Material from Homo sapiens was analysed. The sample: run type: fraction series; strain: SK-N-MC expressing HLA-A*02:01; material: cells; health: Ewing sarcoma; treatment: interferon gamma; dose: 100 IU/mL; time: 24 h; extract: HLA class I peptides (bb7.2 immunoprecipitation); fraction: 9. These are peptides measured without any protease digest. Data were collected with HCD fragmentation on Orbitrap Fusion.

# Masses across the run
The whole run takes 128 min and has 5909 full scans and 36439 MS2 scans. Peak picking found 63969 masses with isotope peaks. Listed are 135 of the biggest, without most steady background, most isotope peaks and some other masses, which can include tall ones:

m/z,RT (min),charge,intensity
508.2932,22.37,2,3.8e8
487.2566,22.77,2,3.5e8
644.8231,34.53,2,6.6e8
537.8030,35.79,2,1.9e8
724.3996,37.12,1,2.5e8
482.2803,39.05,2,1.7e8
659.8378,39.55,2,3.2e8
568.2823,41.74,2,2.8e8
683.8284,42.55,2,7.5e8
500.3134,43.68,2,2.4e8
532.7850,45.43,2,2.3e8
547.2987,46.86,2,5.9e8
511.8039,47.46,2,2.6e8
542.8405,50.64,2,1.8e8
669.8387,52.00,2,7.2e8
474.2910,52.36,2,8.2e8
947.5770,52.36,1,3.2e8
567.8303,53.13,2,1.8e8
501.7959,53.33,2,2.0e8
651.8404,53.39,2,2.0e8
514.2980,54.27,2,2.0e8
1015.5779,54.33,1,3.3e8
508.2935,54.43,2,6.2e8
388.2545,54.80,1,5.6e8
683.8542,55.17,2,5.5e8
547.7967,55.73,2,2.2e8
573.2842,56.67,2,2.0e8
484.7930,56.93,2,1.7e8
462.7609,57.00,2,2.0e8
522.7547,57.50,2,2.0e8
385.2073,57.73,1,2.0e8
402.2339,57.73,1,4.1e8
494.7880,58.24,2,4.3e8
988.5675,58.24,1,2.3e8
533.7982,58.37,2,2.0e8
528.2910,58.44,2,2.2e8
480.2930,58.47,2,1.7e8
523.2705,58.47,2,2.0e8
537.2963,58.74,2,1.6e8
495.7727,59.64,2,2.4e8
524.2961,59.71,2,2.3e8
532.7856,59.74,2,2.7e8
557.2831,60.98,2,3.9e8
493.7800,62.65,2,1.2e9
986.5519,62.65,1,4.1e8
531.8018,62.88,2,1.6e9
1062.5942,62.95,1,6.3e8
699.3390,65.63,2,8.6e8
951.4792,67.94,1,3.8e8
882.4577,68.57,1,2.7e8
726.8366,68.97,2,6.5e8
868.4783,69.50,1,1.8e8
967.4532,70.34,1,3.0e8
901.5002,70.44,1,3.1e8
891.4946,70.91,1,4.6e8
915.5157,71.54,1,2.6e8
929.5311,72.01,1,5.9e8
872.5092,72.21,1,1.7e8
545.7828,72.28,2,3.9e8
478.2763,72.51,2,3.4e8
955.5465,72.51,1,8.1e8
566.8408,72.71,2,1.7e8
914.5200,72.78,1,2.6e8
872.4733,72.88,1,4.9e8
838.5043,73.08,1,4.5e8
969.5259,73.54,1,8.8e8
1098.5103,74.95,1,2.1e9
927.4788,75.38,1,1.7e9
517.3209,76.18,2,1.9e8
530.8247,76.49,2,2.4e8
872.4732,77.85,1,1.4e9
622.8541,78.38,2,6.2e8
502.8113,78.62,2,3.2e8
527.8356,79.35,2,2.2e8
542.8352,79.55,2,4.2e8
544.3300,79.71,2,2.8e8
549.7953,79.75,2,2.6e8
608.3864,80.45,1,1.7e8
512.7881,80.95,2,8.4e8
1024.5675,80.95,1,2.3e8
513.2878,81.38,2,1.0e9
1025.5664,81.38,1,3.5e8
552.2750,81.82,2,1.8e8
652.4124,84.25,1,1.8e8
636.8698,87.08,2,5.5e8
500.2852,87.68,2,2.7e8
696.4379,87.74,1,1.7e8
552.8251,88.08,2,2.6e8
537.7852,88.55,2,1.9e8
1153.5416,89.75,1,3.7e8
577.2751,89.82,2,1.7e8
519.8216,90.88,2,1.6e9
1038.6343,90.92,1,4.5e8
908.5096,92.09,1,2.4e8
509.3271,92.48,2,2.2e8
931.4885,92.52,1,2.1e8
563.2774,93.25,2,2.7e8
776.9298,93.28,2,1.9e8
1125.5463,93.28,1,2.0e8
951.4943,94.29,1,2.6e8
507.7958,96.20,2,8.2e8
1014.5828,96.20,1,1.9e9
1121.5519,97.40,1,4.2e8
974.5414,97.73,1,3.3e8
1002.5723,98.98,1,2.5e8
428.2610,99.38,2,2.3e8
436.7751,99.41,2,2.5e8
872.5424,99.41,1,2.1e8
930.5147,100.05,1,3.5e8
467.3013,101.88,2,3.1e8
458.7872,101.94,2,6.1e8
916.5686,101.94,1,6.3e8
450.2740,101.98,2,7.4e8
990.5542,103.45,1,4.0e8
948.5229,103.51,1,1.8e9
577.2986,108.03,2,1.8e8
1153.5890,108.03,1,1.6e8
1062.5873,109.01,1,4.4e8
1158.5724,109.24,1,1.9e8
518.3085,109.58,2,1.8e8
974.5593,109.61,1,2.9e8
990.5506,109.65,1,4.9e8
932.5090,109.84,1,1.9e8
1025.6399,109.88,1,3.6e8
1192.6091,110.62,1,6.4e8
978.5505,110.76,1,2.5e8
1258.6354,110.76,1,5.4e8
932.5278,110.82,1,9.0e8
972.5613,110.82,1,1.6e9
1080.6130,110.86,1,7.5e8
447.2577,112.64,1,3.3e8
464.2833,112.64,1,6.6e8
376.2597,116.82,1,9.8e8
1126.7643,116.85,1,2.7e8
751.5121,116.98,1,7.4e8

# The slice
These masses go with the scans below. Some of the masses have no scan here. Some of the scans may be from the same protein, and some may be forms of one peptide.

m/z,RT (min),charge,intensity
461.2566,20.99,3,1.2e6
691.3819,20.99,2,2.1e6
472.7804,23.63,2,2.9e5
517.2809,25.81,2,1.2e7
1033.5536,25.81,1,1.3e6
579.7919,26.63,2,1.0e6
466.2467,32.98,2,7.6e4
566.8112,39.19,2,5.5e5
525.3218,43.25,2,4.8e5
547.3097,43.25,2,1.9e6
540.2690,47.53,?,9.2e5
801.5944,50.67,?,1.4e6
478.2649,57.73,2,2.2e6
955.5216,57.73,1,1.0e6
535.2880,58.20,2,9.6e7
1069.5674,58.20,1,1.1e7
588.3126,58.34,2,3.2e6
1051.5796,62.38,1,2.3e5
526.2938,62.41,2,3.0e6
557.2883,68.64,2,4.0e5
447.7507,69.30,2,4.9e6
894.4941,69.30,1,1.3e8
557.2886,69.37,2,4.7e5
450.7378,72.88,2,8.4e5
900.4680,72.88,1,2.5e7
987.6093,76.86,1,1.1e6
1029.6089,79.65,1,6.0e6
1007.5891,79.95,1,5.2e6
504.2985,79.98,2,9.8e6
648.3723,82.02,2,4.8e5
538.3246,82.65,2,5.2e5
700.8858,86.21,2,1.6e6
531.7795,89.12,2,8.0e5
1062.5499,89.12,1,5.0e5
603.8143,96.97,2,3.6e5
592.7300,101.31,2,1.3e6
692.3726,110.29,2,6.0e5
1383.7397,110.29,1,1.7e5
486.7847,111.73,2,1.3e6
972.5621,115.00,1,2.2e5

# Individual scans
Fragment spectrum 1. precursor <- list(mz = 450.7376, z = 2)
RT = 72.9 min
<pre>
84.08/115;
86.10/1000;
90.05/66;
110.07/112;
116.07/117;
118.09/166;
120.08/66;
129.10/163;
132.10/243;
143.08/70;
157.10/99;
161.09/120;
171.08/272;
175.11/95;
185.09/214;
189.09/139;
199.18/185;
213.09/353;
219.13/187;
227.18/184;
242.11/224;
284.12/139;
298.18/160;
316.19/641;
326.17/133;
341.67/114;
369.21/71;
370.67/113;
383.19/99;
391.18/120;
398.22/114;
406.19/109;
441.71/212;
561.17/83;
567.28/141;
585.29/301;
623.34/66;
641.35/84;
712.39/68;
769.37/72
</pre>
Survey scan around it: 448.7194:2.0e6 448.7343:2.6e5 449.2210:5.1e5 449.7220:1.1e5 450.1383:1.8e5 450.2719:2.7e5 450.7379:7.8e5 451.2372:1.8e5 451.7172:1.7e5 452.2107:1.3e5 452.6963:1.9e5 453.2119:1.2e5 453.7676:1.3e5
Peptide: STAPDIPSL 0.99
Protein: Ankyrin repeat domain-containing protein 63 (ANKRD63, C9JTQ0)
Matched peaks: 86.10 is Imm-L/I, 316.19 is y3, 213.09 is internal PD, 585.29 is b6, 171.08 is b2-H2O, 132.10 is y1, 242.11 is b3-H2O, 185.09 is internal PS, 219.13 is y2, 298.18 is y3-H2O, 567.28 is b6-H2O, 189.09 is b2, 284.12 is internal APD, 326.17 is internal PDI, 161.09 is a2, 157.10 is internal PS-CO, 641.35 is y6, 769.37 is b8, 712.39 is y7, 623.34 is y6-H2O

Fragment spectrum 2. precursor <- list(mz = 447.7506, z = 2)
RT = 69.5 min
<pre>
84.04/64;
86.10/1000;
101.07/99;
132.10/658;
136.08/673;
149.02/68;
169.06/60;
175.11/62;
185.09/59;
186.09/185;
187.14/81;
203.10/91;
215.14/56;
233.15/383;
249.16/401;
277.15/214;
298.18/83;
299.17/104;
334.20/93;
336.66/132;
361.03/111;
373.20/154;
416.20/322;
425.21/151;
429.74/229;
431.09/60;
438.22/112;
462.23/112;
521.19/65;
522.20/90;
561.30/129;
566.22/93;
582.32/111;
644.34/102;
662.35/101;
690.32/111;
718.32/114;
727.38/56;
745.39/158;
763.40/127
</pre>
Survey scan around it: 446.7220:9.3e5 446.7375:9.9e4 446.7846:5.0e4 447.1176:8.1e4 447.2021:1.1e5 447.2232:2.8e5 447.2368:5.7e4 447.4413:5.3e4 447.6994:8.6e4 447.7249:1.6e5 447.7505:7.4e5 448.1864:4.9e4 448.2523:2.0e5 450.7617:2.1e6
Peptide: YLGQVTTI 0.85
Protein: SUMO-activating enzyme subunit 2 (UBA2, Q9UBT2)
Matched peaks: 86.10 is Imm-L/I, 136.08 is Imm-Y, 132.10 is y1, 249.16 is a2, 233.15 is y2, 277.15 is b2, 186.09 is internal GQ, 745.39 is b7-H2O, 561.30 is b5, 763.40 is b7, 462.23 is b4, 299.17 is internal LGQ, 644.34 is b6-H2O, 662.35 is b6, 101.07 is Imm-Q, 334.20 is y3, 203.10 is internal TT, 84.04 is Imm-Q-NH3, 175.11 is internal TT-CO, 185.09 is internal TT-H2O, 215.14 is y2-H2O

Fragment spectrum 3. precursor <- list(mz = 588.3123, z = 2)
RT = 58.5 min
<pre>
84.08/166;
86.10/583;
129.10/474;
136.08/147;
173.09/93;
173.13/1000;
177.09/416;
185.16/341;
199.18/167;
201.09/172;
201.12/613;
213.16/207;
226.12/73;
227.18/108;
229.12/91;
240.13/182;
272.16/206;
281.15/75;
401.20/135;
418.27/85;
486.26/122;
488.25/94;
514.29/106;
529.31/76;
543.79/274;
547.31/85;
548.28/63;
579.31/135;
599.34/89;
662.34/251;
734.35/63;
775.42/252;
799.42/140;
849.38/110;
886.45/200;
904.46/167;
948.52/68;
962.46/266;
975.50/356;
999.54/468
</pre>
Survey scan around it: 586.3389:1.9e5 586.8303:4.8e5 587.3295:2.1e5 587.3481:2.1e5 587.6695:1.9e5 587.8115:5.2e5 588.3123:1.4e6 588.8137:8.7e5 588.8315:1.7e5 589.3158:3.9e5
Peptide: SLAELDEKISA 0.99
Protein: MAP3K12-binding inhibitory protein 1 (MBIP, Q9NS73)
Matched peaks: 173.13 is a2, 201.12 is b2, 86.10 is Imm-L/I, 999.54 is b9, 177.09 is y2, 975.50 is y9, 543.79 is b10++, 775.42 is y7, 662.34 is y6, 272.16 is b3, 886.45 is b8, 201.09 is internal AE, 904.46 is y8, 84.08 is Imm-K-NH3, 401.20 is b4, 579.31 is precursor-H2O++, 486.26 is internal LDEK, 514.29 is b5, 488.25 is y9++, 173.09 is internal AE-CO, 229.12 is internal LD, 418.27 is y4, 547.31 is y5

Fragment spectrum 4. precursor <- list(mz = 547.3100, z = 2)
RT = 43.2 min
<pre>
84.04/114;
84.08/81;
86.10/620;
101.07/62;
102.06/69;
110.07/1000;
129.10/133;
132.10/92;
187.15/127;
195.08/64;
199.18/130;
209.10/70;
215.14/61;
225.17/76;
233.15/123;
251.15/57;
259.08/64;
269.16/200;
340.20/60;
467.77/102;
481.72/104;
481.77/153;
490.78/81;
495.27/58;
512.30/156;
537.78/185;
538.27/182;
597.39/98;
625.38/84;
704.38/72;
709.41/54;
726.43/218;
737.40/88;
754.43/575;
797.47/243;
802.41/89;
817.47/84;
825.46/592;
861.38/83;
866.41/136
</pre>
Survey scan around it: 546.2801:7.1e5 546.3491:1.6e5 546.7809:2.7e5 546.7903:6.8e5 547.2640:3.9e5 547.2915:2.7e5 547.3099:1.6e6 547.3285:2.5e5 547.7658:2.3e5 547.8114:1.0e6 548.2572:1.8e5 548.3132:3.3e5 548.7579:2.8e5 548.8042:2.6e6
Peptide: RLQNIEAHL 0.99
Protein: MAP3K12-binding inhibitory protein 1 (MBIP, Q9NS73)
Matched peaks: 110.07 is Imm-H, 86.10 is Imm-L/I, 825.46 is b7, 754.43 is b6, 797.47 is a7, 726.43 is a6, 269.16 is y2, 512.30 is b4, 481.77 is b8++, 84.04 is Imm-E-H2O, 597.39 is a5, 132.10 is y1, 737.40 is b6-NH3, 625.38 is b5, 209.10 is internal AH, 102.06 is Imm-E, 101.07 is Imm-Q, 340.20 is y3, 495.27 is b4-NH3, 251.15 is y2-H2O

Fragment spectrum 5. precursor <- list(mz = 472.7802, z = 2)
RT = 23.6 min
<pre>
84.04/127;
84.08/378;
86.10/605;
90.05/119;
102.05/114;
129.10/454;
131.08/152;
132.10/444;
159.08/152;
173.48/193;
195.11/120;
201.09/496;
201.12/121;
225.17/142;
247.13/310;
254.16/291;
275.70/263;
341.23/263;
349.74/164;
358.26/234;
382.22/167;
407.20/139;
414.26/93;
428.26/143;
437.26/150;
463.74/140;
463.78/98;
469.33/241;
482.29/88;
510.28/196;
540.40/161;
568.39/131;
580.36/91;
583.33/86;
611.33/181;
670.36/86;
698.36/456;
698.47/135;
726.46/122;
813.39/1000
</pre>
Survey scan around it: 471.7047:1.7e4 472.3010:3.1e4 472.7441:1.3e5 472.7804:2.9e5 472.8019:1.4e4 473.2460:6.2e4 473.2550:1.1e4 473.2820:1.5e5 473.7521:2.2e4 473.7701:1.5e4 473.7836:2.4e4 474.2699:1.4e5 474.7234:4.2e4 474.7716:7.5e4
Peptide: RIAKVSAEA 0.65 / ALRKEKEA 0.30
Protein: Exosome RNA helicase MTR4 (MTREX, P42285), if the peptide is right
Matched peaks (first sequence): 86.10 is Imm-L/I, 201.09 is y2-H2O, 84.08 is Imm-K-NH3, 275.70 is b5-H2O++, 341.23 is b3, 469.33 is b4, 540.40 is a5, 428.26 is b8++, 698.47 is a7, 568.39 is b5, 84.04 is Imm-E-H2O, 726.46 is b7, 90.05 is y1, 102.05 is Imm-E, 463.78 is precursor-H2O++

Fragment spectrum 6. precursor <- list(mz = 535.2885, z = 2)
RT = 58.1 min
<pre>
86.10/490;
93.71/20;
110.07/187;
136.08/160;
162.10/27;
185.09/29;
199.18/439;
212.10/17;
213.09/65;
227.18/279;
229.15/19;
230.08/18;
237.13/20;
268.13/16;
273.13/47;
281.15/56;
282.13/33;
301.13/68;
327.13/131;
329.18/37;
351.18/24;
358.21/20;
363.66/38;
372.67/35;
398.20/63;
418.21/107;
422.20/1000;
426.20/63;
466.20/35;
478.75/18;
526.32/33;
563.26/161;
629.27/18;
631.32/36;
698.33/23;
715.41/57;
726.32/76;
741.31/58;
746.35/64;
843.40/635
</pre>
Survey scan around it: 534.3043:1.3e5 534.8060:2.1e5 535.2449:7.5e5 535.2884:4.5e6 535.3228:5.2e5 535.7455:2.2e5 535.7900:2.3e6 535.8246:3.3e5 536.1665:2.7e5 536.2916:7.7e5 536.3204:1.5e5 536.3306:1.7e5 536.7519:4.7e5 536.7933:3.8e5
Peptide: LLPDNVHYV 0.99
Protein: Exosome RNA helicase MTR4 (MTREX, P42285)
Matched peaks: 422.20 is y7++, 843.40 is y7, 86.10 is Imm-L/I, 199.18 is a2, 227.18 is b2, 110.07 is Imm-H, 563.26 is internal PDNVH, 136.08 is Imm-Y, 327.13 is internal PDN, 418.21 is y3, 726.32 is internal PDNVHY, 301.13 is internal HY, 213.09 is internal PD, 746.35 is y6, 426.20 is internal PDNV, 281.15 is y2, 273.13 is internal HY-CO, 631.32 is y5, 466.20 is internal DNVH, 185.09 is internal PD-CO, 351.18 is internal NVH, 237.13 is internal VH, 230.08 is internal DN, 478.75 is y8++

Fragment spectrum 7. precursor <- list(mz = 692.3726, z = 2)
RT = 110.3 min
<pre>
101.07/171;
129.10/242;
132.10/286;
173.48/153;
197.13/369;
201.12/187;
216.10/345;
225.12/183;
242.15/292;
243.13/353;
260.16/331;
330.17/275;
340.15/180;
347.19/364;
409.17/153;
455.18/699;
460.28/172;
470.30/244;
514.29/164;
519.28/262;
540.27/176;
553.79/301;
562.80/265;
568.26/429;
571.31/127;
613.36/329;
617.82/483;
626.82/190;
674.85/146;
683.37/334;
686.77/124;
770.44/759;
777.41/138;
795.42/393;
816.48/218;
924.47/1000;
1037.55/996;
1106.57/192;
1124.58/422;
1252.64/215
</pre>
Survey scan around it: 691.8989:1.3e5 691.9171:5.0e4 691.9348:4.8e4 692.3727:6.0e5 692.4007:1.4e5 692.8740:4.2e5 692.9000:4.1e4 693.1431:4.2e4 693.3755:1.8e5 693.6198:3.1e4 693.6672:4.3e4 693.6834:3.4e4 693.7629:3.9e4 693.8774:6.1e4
Peptide: (pyro)-QLDDLKVELSQL 0.99
Protein: Large ribosomal subunit protein uL29 (RPL35, P42766)
Matched peaks: 924.47 is b8, 1037.55 is b9, 455.18 is b4, 617.82 is b11-H2O++, 568.26 is b5, 1124.58 is b10, 795.42 is b7, 197.13 is a2, 347.19 is y3, 243.13 is y2-NH3, 216.10 is internal SQ, 683.37 is precursor-H2O++, 260.16 is y2, 553.79 is b10-H2O++, 242.15 is y2-H2O, 132.10 is y1, 330.17 is y3-NH3, 562.80 is b10++, 519.28 is b9++, 470.30 is internal LKVE, 816.48 is y7, 1252.64 is b11, 1106.57 is b10-H2O, 626.82 is b11++, 201.12 is internal LS, 225.12 is b2, 340.15 is b3, 540.27 is a5, 460.28 is y4, 101.07 is Imm-Q, 514.29 is y9-NH3++, 777.41 is b7-H2O, 571.31 is y5-H2O

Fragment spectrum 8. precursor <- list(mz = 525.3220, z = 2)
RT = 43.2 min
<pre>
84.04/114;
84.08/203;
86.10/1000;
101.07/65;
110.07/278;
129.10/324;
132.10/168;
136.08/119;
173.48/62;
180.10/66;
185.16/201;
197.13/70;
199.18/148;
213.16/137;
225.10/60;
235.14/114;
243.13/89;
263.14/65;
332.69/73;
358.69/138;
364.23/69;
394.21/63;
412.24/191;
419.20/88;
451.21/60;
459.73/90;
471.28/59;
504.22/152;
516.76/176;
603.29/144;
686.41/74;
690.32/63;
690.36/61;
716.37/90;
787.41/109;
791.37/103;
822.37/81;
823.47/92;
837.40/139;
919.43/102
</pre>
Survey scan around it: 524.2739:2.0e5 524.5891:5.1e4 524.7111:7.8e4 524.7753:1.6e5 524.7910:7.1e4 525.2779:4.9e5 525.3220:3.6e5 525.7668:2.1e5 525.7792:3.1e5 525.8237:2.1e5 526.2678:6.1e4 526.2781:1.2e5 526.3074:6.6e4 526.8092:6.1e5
Peptide: ILHSKPELI 0.75
Protein: Zinc finger protein 337 (ZNF337, Q9Y3M9), if the peptide is right
Matched peaks: 86.10 is Imm-L/I, 110.07 is Imm-H, 84.08 is Imm-K-NH3, 412.24 is y7++, 132.10 is y1, 199.18 is a2, 84.04 is Imm-E-H2O, 823.47 is y7, 686.41 is y6, 364.23 is b3, 471.28 is y4

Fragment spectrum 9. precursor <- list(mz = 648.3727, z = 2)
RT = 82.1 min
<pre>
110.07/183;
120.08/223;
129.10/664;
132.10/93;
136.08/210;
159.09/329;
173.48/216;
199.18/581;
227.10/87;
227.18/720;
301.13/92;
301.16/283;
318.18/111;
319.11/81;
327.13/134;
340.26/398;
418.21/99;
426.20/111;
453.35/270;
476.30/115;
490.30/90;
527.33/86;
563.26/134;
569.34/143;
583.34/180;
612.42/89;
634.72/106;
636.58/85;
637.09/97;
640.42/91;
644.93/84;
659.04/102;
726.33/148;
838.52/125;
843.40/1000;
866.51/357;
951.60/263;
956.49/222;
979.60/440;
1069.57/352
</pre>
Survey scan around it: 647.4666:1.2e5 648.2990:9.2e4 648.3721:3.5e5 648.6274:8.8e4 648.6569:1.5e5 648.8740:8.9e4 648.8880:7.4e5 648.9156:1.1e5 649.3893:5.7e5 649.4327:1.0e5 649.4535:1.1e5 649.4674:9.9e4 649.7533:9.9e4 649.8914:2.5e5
Compared with scan 6, this peptide measures about 226.17 Da heavier. The peaks in common include scan 6's b2, y3 and y7.
Peptide: IILLPDNVHYV 0.90
Protein: Exosome RNA helicase MTR4 (MTREX, P42285)
Matched peaks: 843.40 is y7, 227.18 is b2, 199.18 is a2, 340.26 is b3, 1069.57 is y9, 453.35 is b4, 956.49 is y8, 136.08 is Imm-Y, 110.07 is Imm-H, 726.33 is internal PDNVHY, 563.26 is internal PDNVH, 327.13 is internal PDN, 426.20 is internal PDNV, 418.21 is y3, 301.13 is internal HY

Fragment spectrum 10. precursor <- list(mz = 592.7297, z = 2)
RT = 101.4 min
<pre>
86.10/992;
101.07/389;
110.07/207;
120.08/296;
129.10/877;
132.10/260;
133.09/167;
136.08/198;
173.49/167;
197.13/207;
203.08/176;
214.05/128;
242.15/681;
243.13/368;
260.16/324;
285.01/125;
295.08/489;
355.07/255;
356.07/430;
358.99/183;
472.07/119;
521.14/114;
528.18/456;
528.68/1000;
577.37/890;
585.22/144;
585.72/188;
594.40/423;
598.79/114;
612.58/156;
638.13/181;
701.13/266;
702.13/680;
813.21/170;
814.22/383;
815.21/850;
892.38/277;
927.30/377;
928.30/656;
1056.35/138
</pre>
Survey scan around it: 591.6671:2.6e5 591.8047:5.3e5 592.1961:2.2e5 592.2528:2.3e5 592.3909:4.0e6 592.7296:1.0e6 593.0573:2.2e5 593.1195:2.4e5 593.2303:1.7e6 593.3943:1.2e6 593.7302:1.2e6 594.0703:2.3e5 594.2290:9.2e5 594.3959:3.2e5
Peptide: unidentified

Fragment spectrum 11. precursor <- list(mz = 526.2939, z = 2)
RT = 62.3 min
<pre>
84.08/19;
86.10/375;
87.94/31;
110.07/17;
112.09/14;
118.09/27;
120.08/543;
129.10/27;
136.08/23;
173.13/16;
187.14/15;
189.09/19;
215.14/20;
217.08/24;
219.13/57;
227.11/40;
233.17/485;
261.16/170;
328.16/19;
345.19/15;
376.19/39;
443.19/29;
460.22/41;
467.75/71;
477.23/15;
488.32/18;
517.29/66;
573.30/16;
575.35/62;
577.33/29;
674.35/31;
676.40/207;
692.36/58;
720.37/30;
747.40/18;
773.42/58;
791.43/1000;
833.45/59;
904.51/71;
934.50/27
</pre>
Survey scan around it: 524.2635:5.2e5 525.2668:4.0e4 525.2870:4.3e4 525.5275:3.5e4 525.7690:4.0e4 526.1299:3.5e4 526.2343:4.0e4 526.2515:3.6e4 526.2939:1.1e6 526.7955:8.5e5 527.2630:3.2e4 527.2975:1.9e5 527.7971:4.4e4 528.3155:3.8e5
Peptide: FIDTSRITV 0.99
Protein: Probable RNA-binding protein 19 (RBM19, Q9Y4C8)
Matched peaks: 791.43 is y7, 120.08 is Imm-F, 233.17 is a2, 86.10 is Imm-L/I, 676.40 is y6, 261.16 is b2, 904.51 is y8, 467.75 is b8++, 517.29 is precursor-H2O++, 575.35 is y5, 833.45 is b7, 773.42 is y7-H2O, 219.13 is y2, 460.22 is internal DTSR, 376.19 is b3, 720.37 is b6, 934.50 is b8, 118.09 is y1, 217.08 is internal DT, 215.14 is internal IT, 189.09 is internal TS, 488.32 is y4, 187.14 is internal IT-CO, 477.23 is b4, 345.19 is internal TSR, 112.09 is Imm-R-NH3

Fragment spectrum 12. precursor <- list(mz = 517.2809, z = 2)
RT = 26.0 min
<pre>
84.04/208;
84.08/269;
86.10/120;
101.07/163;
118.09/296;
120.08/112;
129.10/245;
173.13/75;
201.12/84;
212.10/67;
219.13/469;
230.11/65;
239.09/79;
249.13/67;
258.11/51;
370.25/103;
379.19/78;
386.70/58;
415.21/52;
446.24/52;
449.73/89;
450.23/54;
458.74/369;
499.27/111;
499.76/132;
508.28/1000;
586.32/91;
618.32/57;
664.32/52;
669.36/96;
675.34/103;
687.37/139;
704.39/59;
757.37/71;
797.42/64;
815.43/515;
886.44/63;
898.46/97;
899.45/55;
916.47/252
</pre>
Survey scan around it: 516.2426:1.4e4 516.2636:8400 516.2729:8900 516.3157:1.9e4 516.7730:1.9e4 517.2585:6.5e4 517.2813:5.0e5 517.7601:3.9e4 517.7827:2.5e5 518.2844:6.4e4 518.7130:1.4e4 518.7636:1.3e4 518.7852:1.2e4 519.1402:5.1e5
Peptide: KLQESTQTV 0.99
Protein: Serine/threonine-protein kinase MRCK alpha (CDC42BPA, Q5VT25) (or a close relative)
Matched peaks: 508.28 is precursor-H2O++, 815.43 is b7, 219.13 is y2, 458.74 is b8++, 118.09 is y1, 84.08 is Imm-K-NH3, 916.47 is b8, 84.04 is Imm-E-H2O, 101.07 is Imm-Q, 687.37 is b6, 86.10 is Imm-L/I, 370.25 is b3, 898.46 is b8-H2O, 669.36 is b6-H2O, 586.32 is b5, 449.73 is b8-H2O++, 201.12 is y2-H2O, 212.10 is internal TQ-H2O, 230.11 is internal TQ, 797.42 is b7-H2O, 899.45 is b8-NH3, 450.23 is b8-NH3++, 664.32 is y6, 258.11 is internal QE

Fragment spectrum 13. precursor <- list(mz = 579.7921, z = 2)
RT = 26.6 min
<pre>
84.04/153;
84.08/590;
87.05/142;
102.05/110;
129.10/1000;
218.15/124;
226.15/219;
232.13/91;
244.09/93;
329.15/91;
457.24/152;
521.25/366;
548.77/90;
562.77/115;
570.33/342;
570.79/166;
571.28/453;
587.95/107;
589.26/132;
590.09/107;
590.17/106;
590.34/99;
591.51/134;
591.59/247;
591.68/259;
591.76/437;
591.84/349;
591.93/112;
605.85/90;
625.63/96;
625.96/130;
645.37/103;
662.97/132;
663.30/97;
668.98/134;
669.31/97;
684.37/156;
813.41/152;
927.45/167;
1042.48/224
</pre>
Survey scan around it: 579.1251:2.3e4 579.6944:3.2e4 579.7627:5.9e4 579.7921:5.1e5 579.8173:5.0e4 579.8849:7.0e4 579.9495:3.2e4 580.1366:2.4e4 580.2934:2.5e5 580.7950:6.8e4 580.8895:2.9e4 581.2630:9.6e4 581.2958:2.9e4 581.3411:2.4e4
Peptide: KQAEINENNV 0.99
Protein: MAP3K12-binding inhibitory protein 1 (MBIP, Q9NS73)
Matched peaks: 84.08 is Imm-K-NH3, 571.28 is precursor-NH3++, 521.25 is b9++, 570.33 is b5, 927.45 is b8, 570.79 is precursor-H2O++, 684.37 is b6, 84.04 is Imm-E-H2O, 457.24 is b4, 813.41 is b7, 87.05 is Imm-N, 589.26 is y5, 102.05 is Imm-E, 329.15 is y3-NH3, 232.13 is y2

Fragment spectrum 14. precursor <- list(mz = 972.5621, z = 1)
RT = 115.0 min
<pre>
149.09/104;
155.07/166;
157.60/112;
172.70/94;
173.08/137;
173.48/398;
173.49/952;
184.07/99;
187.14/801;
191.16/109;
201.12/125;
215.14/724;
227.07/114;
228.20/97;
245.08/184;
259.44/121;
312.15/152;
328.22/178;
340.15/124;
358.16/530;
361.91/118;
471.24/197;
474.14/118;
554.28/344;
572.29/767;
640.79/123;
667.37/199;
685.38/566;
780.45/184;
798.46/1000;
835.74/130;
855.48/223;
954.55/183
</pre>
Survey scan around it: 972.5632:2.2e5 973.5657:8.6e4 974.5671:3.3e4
Peptide: TLIEDILGV 0.99
Protein: Short transient receptor potential channel 4-associated protein (TRPC4AP, Q8TEL6)
Matched peaks: 798.46 is b7, 187.14 is a2, 572.29 is b5, 215.14 is b2, 685.38 is b6, 358.16 is internal IED, 554.28 is b5-H2O, 855.48 is b8, 667.37 is b6-H2O, 471.24 is internal LIED, 245.08 is internal ED, 780.45 is b7-H2O, 954.55 is precursor-H2O, 328.22 is b3, 340.15 is internal IED-H2O, 227.07 is internal ED-H2O

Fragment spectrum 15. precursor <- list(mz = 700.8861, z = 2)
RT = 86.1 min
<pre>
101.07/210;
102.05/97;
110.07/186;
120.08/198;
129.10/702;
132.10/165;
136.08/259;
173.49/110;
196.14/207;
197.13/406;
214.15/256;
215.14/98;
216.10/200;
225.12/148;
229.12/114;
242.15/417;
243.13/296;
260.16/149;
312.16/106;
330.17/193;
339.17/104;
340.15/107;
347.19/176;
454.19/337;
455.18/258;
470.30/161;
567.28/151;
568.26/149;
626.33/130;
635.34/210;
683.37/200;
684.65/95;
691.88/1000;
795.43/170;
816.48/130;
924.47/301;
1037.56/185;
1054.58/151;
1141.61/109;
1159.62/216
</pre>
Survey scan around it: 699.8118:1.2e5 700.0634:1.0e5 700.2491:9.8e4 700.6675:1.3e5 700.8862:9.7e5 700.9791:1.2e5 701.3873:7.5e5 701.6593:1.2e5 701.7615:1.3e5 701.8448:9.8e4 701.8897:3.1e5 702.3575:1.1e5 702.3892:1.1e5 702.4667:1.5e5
Compared with scan 7, this peptide measures about 17.03 Da heavier. Recurring here: scan 7's y1, y2, y3 and y7. Moved by the same mass, divided by the ion's charge: scan 7's b2 to 242.15, b9 to 1054.58, b10 to 1141.61, b11++ to 635.34.
Peptide: QLDDLKVELSQL 0.90
Protein: Large ribosomal subunit protein uL29 (RPL35, P42766)
Matched peaks: 691.88 is precursor-H2O++, 242.15 is b2, 454.19 is b4-H2O, 924.47 is b8-NH3, 243.13 is y2-NH3, 455.18 is b4-NH3, 214.15 is a2, 1159.62 is y10, 101.07 is a1, 635.34 is b11++, 216.10 is internal SQ, 330.17 is y3-NH3, 1037.56 is b9-NH3, 347.19 is y3, 795.43 is b7-NH3, 132.10 is y1, 470.30 is internal LKVE, 567.28 is b5-H2O, 1054.58 is b9, 568.26 is b5-NH3, 260.16 is y2, 225.12 is b2-NH3, 626.33 is b11-H2O++, 816.48 is y7, 229.12 is internal LD, 1141.61 is b10, 340.15 is b3-NH3, 339.17 is b3-H2O, 102.05 is Imm-E

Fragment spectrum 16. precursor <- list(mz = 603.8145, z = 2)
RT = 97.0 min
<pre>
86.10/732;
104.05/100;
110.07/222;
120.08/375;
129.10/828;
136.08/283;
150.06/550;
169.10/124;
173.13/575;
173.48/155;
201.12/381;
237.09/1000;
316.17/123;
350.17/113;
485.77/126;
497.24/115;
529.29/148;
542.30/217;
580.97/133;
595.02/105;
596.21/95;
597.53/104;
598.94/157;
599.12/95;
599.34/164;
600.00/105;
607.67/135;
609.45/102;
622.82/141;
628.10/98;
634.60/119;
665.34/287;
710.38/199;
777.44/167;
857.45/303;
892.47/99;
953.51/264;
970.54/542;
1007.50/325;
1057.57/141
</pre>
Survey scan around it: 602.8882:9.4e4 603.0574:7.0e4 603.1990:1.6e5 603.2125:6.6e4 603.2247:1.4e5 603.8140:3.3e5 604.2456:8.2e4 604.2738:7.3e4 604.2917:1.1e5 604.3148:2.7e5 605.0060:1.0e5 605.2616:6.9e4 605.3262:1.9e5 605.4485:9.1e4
Peptide: SLINNPAFISM 0.99
Protein: Small glutamine-rich tetratricopeptide repeat-containing protein beta (SGTB, Q96EQ0)
Matched peaks: 237.09 is y2, 86.10 is Imm-L/I, 173.13 is a2, 150.06 is y1, 970.54 is b9, 201.12 is b2, 120.08 is Imm-F, 857.45 is b8, 665.34 is y6, 953.51 is b9-NH3, 542.30 is b5, 710.38 is b7, 1057.57 is b10, 169.10 is internal PA, 316.17 is internal PAF, 497.24 is y4, 350.17 is y3, 104.05 is Imm-M

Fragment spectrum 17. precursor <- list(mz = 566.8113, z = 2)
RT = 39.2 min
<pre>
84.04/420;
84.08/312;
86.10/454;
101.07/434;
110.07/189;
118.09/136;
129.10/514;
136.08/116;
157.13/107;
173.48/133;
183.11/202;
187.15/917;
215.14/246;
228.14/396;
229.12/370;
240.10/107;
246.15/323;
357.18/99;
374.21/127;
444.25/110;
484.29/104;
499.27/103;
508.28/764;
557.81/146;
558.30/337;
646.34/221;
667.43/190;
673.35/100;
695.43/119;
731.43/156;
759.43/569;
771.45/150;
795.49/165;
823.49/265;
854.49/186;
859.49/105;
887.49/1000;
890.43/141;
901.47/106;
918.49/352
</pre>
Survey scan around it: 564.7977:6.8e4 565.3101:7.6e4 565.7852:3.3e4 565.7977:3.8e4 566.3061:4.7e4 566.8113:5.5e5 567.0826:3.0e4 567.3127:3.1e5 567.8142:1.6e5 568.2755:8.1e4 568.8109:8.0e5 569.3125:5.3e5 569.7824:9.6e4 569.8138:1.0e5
Peptide: TLM(ox)RQLQQV 0.99
Protein: Uncharacterized protein C20orf96 (C20orf96, Q9NUD7)
Matched peaks: 887.49 is b7, 187.15 is a2, 508.28 is b8++, 759.43 is b6, 86.10 is Imm-L/I, 101.07 is Imm-Q, 84.04 is Imm-Q-NH3, 228.14 is y2-H2O, 229.12 is y2-NH3, 918.49 is y7, 558.30 is precursor-NH3++, 246.15 is y2, 823.49 is b7-CH4SO, 215.14 is b2, 646.34 is b5, 854.49 is y7-CH4SO, 731.43 is a6, 771.45 is y6, 557.81 is precursor-H2O++, 118.09 is y1, 374.21 is y3, 695.43 is b6-CH4SO, 444.25 is b7++, 901.47 is y7-NH3, 859.49 is a7, 499.27 is b8-H2O++, 357.18 is y3-NH3

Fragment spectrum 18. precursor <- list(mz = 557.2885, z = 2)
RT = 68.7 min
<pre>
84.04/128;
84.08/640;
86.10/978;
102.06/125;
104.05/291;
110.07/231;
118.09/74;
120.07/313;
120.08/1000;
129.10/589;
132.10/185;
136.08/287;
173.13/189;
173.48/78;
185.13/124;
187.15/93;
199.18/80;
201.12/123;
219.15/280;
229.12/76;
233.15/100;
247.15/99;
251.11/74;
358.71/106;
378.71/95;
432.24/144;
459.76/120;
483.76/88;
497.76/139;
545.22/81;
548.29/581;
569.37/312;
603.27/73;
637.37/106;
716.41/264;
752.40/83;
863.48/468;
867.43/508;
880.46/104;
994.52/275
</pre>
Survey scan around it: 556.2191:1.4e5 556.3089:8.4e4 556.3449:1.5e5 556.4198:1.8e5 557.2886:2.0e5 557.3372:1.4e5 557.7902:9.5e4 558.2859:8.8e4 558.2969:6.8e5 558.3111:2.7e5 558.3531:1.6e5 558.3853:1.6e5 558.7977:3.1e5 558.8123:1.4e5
Peptide: KLVEVM(ox)FMT 0.99
Protein: Ubiquitin conjugation factor E4 B (UBE4B, O95155)
Matched peaks: 120.08 is Imm-F, 86.10 is Imm-L/I, 84.08 is Imm-K-NH3, 548.29 is precursor-H2O++, 863.48 is b7, 120.07 is y1, 569.37 is b5, 104.05 is Imm-M, 994.52 is b8, 716.41 is b6, 432.24 is b7++, 497.76 is b8++, 84.04 is Imm-E-H2O, 102.06 is y1-H2O, 201.12 is internal VE-CO, 358.71 is b6++, 545.22 is y4, 229.12 is internal VE, 251.11 is y2

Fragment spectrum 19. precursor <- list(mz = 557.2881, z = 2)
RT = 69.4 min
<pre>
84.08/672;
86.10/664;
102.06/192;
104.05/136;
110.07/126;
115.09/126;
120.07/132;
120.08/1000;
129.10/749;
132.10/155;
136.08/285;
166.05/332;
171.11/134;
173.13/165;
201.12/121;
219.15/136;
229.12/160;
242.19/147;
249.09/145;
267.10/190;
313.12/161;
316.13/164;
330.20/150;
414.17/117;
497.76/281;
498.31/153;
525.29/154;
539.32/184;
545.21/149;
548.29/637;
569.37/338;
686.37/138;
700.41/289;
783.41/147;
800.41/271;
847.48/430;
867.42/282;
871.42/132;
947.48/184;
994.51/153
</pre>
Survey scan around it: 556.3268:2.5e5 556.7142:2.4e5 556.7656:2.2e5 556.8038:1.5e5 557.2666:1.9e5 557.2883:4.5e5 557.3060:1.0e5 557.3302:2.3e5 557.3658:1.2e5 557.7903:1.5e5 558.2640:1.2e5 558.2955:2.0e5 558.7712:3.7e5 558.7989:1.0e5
Same precursor as scan 18. A modification may sit on another residue here, which would move the fragments between the two sites. Recurring here: scan 18's b5, b8, b8++, y1 and y4.
Peptide: KLVEVMFM(ox)T 0.99
Protein: Ubiquitin conjugation factor E4 B (UBE4B, O95155)
Matched peaks: 120.08 is Imm-F, 84.08 is Imm-K-NH3, 86.10 is Imm-L/I, 548.29 is precursor-H2O++, 847.48 is b7, 569.37 is b5, 700.41 is b6, 497.76 is b8++, 102.06 is y1-H2O, 267.10 is y2, 229.12 is internal VE, 525.29 is precursor-CH4SO++, 994.51 is b8, 545.21 is y4, 242.19 is b2, 249.09 is y2-H2O, 104.05 is Imm-M, 120.07 is y1, 201.12 is internal VE-CO, 414.17 is y3
Further peaks fit a co-eluting peptide: RLLDGMNFM(ox) [z=2] - 166.05 is y1, 313.12 is y2, 498.31 is b4, 686.37 is b6, 800.41 is b7, 947.48 is b8

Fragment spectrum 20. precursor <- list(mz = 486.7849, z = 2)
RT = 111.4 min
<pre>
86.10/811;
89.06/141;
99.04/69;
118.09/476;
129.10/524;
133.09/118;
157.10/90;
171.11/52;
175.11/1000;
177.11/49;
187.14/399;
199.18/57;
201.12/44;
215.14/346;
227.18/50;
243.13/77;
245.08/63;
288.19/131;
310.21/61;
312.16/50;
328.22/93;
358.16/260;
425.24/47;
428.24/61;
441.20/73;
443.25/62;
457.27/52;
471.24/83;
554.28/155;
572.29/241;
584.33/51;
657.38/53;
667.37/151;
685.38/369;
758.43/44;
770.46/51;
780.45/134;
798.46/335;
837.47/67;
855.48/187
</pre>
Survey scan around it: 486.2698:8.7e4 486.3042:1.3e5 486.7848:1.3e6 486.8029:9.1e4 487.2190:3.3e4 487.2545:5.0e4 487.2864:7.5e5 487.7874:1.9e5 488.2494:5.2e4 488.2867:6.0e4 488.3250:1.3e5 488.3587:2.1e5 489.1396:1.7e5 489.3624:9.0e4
Same neutral mass as scan 14, in a different charge state, but 4 min earlier. Shared peaks include that scan's b2, b3, b5, b6, b7 and b8.
Peptide: TLIEDILGV 0.99
Protein: Short transient receptor potential channel 4-associated protein (TRPC4AP, Q8TEL6)
Matched peaks: 175.11 is y2, 86.10 is Imm-L/I, 118.09 is y1, 187.14 is a2, 685.38 is b6, 215.14 is b2, 798.46 is b7, 358.16 is internal IED, 572.29 is b5, 855.48 is b8, 554.28 is b5-H2O, 667.37 is b6-H2O, 780.45 is b7-H2O, 288.19 is y3, 328.22 is b3, 157.10 is y2-H2O, 471.24 is internal LIED, 243.13 is internal IE, 837.47 is b8-H2O, 245.08 is internal ED, 310.21 is b3-H2O, 199.18 is internal LI-CO, 657.38 is a6, 171.11 is internal LG, 457.27 is b4, 770.46 is a7, 227.18 is internal LI, 758.43 is y7

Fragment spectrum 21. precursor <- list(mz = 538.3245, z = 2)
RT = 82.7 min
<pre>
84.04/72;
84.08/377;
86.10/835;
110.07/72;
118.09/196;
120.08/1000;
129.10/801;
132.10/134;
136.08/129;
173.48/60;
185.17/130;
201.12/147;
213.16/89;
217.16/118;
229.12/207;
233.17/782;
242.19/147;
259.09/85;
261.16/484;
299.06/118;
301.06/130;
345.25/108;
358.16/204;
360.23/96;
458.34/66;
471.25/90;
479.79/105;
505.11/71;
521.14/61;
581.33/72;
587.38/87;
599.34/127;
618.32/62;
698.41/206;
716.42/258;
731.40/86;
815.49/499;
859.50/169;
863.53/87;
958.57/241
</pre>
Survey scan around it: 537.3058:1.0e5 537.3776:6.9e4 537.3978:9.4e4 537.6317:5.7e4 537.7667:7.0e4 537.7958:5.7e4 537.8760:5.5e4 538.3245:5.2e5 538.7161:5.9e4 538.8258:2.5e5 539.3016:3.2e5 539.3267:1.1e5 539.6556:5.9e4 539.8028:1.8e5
Peptide: FLVEELKVV 0.99
Protein: Mitofusin-1 (MFN1, Q8IWA4)
Matched peaks: 120.08 is Imm-F, 86.10 is Imm-L/I, 233.17 is a2, 815.49 is y7, 261.16 is b2, 84.08 is Imm-K-NH3, 716.42 is y6, 958.57 is b8, 229.12 is internal VE, 698.41 is y6-H2O, 358.16 is internal VEE, 118.09 is y1, 859.50 is b7, 242.19 is internal LK, 201.12 is internal VE-CO, 185.17 is internal LV-CO, 217.16 is y2, 345.25 is y3, 479.79 is b8++, 360.23 is b3, 471.25 is internal LVEE, 213.16 is internal LV, 587.38 is y5, 731.40 is b6, 259.09 is internal EE, 84.04 is Imm-E-H2O, 458.34 is y4, 618.32 is b5

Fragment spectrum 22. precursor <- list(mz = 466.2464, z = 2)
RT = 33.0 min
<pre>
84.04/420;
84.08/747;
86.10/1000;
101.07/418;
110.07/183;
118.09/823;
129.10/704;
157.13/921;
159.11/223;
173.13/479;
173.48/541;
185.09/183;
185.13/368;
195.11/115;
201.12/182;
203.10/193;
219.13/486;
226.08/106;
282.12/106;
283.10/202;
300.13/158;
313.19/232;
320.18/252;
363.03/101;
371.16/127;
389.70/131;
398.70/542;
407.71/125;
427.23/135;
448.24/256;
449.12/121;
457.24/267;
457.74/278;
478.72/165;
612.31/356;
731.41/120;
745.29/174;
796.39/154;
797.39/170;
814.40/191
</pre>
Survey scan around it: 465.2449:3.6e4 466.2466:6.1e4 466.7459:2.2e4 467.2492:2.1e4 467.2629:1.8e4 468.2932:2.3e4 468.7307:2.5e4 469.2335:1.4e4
Peptide: ALQNGQTTV 0.99
Protein: RING finger protein unkempt homolog (UNK, Q9C0B0)
Matched peaks: 86.10 is Imm-L/I, 157.13 is a2, 118.09 is y1, 219.13 is y2, 84.04 is Imm-Q-NH3, 101.07 is Imm-Q, 185.13 is b2, 612.31 is b6, 457.74 is precursor-NH3++, 457.24 is precursor-H2O++, 448.24 is y4, 320.18 is y3, 313.19 is b3, 203.10 is internal TT, 814.40 is b8, 185.09 is internal TT-H2O, 201.12 is y2-H2O, 300.13 is internal QNG, 796.39 is b8-H2O, 427.23 is b4

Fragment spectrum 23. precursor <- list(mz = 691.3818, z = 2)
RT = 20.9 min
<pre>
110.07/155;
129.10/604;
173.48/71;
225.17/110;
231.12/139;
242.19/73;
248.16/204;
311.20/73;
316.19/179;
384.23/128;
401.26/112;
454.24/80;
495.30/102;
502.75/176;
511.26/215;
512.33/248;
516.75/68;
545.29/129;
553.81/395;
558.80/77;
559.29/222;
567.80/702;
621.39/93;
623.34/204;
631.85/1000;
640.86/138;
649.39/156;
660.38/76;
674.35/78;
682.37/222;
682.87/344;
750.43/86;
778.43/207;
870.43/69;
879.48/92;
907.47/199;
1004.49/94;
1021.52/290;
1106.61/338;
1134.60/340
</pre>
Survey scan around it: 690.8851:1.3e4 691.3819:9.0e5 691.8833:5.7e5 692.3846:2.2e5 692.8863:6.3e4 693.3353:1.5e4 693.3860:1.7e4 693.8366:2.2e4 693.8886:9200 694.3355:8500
Peptide: RLNKHEENLKT 0.99
Protein: Large ribosomal subunit protein uL29 (RPL35, P42766)
Matched peaks: 631.85 is b10++, 567.80 is b9++, 682.87 is precursor-NH3++, 1134.60 is b9, 1106.61 is a9, 1021.52 is b8, 512.33 is b4, 559.29 is b9-NH3++, 682.37 is precursor-H2O++, 511.26 is b8++, 778.43 is b6, 248.16 is y2, 623.34 is b10-NH3++, 907.47 is b7, 316.19 is b5-H2O++, 502.75 is b8-NH3++, 649.39 is b5, 110.07 is Imm-H, 384.23 is b3, 495.30 is b4-NH3, 1004.49 is b8-NH3, 621.39 is a5, 879.48 is a7, 750.43 is a6, 454.24 is b7++, 558.80 is b9-H2O++, 242.19 is internal LK, 870.43 is y7

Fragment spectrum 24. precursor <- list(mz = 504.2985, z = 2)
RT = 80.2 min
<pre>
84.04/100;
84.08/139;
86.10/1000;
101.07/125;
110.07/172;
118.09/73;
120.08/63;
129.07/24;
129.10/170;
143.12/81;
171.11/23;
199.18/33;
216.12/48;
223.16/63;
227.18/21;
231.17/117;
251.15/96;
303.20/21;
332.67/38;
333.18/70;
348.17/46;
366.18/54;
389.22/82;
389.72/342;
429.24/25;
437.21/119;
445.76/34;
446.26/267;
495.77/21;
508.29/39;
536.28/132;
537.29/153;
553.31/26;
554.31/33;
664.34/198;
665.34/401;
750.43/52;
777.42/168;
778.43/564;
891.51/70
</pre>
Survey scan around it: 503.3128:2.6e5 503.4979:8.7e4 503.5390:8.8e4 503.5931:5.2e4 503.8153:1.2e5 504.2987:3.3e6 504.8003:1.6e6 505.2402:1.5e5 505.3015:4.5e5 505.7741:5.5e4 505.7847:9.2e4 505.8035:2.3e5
Peptide: HLDAVQLLV 0.99
Protein: Ankyrin repeat domain-containing protein 63 (ANKRD63, C9JTQ0)
Matched peaks: 86.10 is Imm-L/I, 664.34 is b6, 110.07 is Imm-H, 777.42 is b7, 536.28 is b5, 101.07 is Imm-Q, 437.21 is b4, 231.17 is y2, 84.04 is Imm-Q-NH3, 251.15 is b2, 389.22 is b7++, 143.12 is internal AV-CO, 118.09 is y1, 223.16 is a2, 366.18 is b3, 348.17 is b3-H2O, 508.29 is a5, 332.67 is b6++, 445.76 is b8++, 199.18 is internal LL-CO, 171.11 is internal AV, 227.18 is internal LL

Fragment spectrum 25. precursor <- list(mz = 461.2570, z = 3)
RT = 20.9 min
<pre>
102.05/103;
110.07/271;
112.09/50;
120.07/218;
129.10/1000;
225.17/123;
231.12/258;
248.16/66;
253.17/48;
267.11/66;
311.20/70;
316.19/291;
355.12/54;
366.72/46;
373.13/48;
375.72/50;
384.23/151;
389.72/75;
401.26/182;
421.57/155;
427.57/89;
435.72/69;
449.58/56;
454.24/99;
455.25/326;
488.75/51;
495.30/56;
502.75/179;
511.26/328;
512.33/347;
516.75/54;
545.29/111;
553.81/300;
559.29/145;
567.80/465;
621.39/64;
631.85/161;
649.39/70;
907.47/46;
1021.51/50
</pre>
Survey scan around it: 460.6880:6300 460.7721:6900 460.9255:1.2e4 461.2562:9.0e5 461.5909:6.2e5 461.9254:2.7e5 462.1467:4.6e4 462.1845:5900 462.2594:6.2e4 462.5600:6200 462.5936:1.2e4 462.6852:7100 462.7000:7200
Same neutral mass as scan 23, in a different charge state and at about the same time. The peaks in common include scan 23's b5, b7, b7++, b8, b8++, b9++, b10++ and y2.
Peptide: RLNKHEENLKT 0.99
Protein: Large ribosomal subunit protein uL29 (RPL35, P42766)
Matched peaks: 567.80 is b9++, 512.33 is b4, 511.26 is b8++, 455.25 is precursor-H2O+++, 316.19 is b5-H2O++, 110.07 is Imm-H, 120.07 is y1, 502.75 is b8-NH3++, 631.85 is b10++, 384.23 is b3, 559.29 is b9-NH3++, 102.05 is y1-H2O, 454.24 is b7++, 389.72 is b6++, 649.39 is b5, 435.72 is y7++, 267.11 is internal HE, 248.16 is y2, 621.39 is a5, 495.30 is b4-NH3, 355.12 is internal EEN-H2O, 1021.51 is b8, 112.09 is Imm-R-NH3, 253.17 is b2-NH3, 373.13 is internal EEN, 907.47 is b7

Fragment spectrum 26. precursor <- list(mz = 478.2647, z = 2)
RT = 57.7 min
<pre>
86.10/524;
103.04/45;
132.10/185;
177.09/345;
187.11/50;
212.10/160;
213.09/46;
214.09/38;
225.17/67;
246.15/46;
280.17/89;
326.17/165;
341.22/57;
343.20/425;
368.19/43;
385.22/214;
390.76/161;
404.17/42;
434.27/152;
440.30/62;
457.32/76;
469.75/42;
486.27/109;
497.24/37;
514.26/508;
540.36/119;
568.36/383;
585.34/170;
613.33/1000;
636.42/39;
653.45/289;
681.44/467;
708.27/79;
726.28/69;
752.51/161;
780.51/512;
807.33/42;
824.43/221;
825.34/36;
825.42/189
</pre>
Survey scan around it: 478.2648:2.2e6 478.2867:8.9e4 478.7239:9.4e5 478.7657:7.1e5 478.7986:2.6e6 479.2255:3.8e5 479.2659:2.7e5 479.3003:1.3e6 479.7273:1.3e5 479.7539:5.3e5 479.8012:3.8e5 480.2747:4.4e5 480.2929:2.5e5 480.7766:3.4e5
Peptide: RLDEVPNL 0.99
Protein: Short transient receptor potential channel 4-associated protein (TRPC4AP, Q8TEL6)
Matched peaks: 613.33 is b5, 86.10 is Imm-L/I, 514.26 is b4, 343.20 is y3, 824.43 is b7, 385.22 is b3, 132.10 is y1, 585.34 is a5, 326.17 is y3-NH3, 212.10 is internal PN, 486.27 is a4, 246.15 is y2, 368.19 is b3-NH3, 469.75 is precursor-NH3++, 497.24 is b4-NH3

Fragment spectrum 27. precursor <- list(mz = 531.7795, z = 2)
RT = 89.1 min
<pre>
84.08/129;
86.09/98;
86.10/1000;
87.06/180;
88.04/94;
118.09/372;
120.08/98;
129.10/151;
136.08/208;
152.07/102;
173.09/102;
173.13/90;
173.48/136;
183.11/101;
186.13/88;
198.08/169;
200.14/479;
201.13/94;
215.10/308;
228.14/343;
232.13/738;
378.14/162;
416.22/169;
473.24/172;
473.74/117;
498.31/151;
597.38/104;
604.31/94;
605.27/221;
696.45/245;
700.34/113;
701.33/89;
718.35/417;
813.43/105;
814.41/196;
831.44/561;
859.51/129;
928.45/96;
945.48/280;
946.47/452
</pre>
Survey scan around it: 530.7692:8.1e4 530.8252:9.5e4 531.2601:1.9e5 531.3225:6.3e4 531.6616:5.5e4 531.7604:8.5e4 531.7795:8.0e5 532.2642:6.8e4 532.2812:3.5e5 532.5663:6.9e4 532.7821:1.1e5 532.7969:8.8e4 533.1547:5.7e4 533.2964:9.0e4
Peptide: NLTEM(ox)LLNV 0.90 / LESM(ox)QLINV 0.05
Protein: Ras and Rab interactor 3 (RIN3, Q8TB24)
Matched peaks (first sequence): 86.10 is Imm-L/I, 232.13 is y2, 831.44 is b7, 200.14 is a2, 718.35 is b6, 118.09 is y1, 228.14 is b2, 215.10 is y2-NH3, 945.48 is b8, 605.27 is b5, 814.41 is b7-NH3, 87.06 is a1, 378.14 is internal TEM(ox), 700.34 is b6-H2O, 813.43 is b7-H2O, 928.45 is b8-NH3, 701.33 is b6-NH3

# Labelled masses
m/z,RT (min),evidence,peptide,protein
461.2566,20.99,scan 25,RLNKHEENLKT,RPL35
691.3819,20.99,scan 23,RLNKHEENLKT,RPL35
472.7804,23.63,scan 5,RIAKVSAEA (uncertain),"MTREX, if the peptide is right"
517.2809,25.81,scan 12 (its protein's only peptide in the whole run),KLQESTQTV,CDC42BPA (or a close relative) (rests on one peptide)
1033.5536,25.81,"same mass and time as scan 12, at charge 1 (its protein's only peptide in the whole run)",KLQESTQTV,CDC42BPA (or a close relative) (rests on one peptide)
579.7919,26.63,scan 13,KQAEINENNV,MBIP
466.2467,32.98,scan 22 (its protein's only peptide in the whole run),ALQNGQTTV,UNK (rests on one peptide)
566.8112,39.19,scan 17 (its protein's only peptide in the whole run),TLM(ox)RQLQQV,C20orf96 (rests on one peptide)
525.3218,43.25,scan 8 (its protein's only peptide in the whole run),ILHSKPELI (uncertain),"ZNF337, if the peptide is right (rests on one peptide)"
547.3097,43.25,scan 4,RLQNIEAHL,MBIP
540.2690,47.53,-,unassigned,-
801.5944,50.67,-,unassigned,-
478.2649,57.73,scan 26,RLDEVPNL,TRPC4AP
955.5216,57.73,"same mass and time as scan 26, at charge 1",RLDEVPNL,TRPC4AP
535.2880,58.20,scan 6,LLPDNVHYV,MTREX
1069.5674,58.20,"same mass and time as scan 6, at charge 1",LLPDNVHYV,MTREX
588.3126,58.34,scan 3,SLAELDEKISA,MBIP
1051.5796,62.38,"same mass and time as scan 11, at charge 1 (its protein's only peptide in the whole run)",FIDTSRITV,RBM19 (rests on one peptide)
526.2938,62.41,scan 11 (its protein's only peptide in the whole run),FIDTSRITV,RBM19 (rests on one peptide)
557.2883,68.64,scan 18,KLVEVM(ox)FMT,UBE4B
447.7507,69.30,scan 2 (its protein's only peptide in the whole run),YLGQVTTI,UBA2 (rests on one peptide)
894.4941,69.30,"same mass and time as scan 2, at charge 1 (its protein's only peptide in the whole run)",YLGQVTTI,UBA2 (rests on one peptide)
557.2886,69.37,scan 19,KLVEVMFM(ox)T,UBE4B
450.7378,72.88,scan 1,STAPDIPSL,ANKRD63
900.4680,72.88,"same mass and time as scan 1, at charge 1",STAPDIPSL,ANKRD63
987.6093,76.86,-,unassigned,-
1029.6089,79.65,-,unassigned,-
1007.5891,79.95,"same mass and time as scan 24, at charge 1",HLDAVQLLV,ANKRD63
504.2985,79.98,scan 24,HLDAVQLLV,ANKRD63
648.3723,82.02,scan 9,IILLPDNVHYV,MTREX
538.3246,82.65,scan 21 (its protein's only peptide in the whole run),FLVEELKVV,MFN1 (rests on one peptide)
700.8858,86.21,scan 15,QLDDLKVELSQL,RPL35
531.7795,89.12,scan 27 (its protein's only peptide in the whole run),NLTEM(ox)LLNV,RIN3 (rests on one peptide)
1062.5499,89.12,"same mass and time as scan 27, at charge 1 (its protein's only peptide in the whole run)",NLTEM(ox)LLNV,RIN3 (rests on one peptide)
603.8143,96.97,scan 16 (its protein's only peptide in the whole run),SLINNPAFISM,SGTB (rests on one peptide)
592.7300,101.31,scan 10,unassigned,-
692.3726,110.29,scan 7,(pyro)-QLDDLKVELSQL,RPL35
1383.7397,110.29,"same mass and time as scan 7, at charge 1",(pyro)-QLDDLKVELSQL,RPL35
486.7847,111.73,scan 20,TLIEDILGV,TRPC4AP
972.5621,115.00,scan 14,TLIEDILGV,TRPC4AP

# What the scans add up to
- Scans 1 and 24: 2 peptides of Ankyrin repeat domain-containing protein 63 (ANKRD63, C9JTQ0). These scans cover residues 96-104 and 331-339 of its 380 residues.
- Scans 3, 4 and 13: 3 peptides of MAP3K12-binding inhibitory protein 1 (MBIP, Q9NS73). These scans cover residues 170-179, 251-259 and 313-323 of its 344 residues.
- Scans 6 and 9: 2 peptides of Exosome RNA helicase MTR4 (MTREX, P42285). These scans cover residues 270-280 of its 1042 residues. Scan 5 may belong here too.
- Scans 7, 15, 23 and 25: 2 peptides of Large ribosomal subunit protein uL29 (RPL35, P42766). These scans cover residues 20-31 and 94-104 of its 123 residues.
- Scans 14, 20 and 26: 2 peptides of Short transient receptor potential channel 4-associated protein (TRPC4AP, Q8TEL6). These scans cover residues 209-217 and 223-230 of its 797 residues.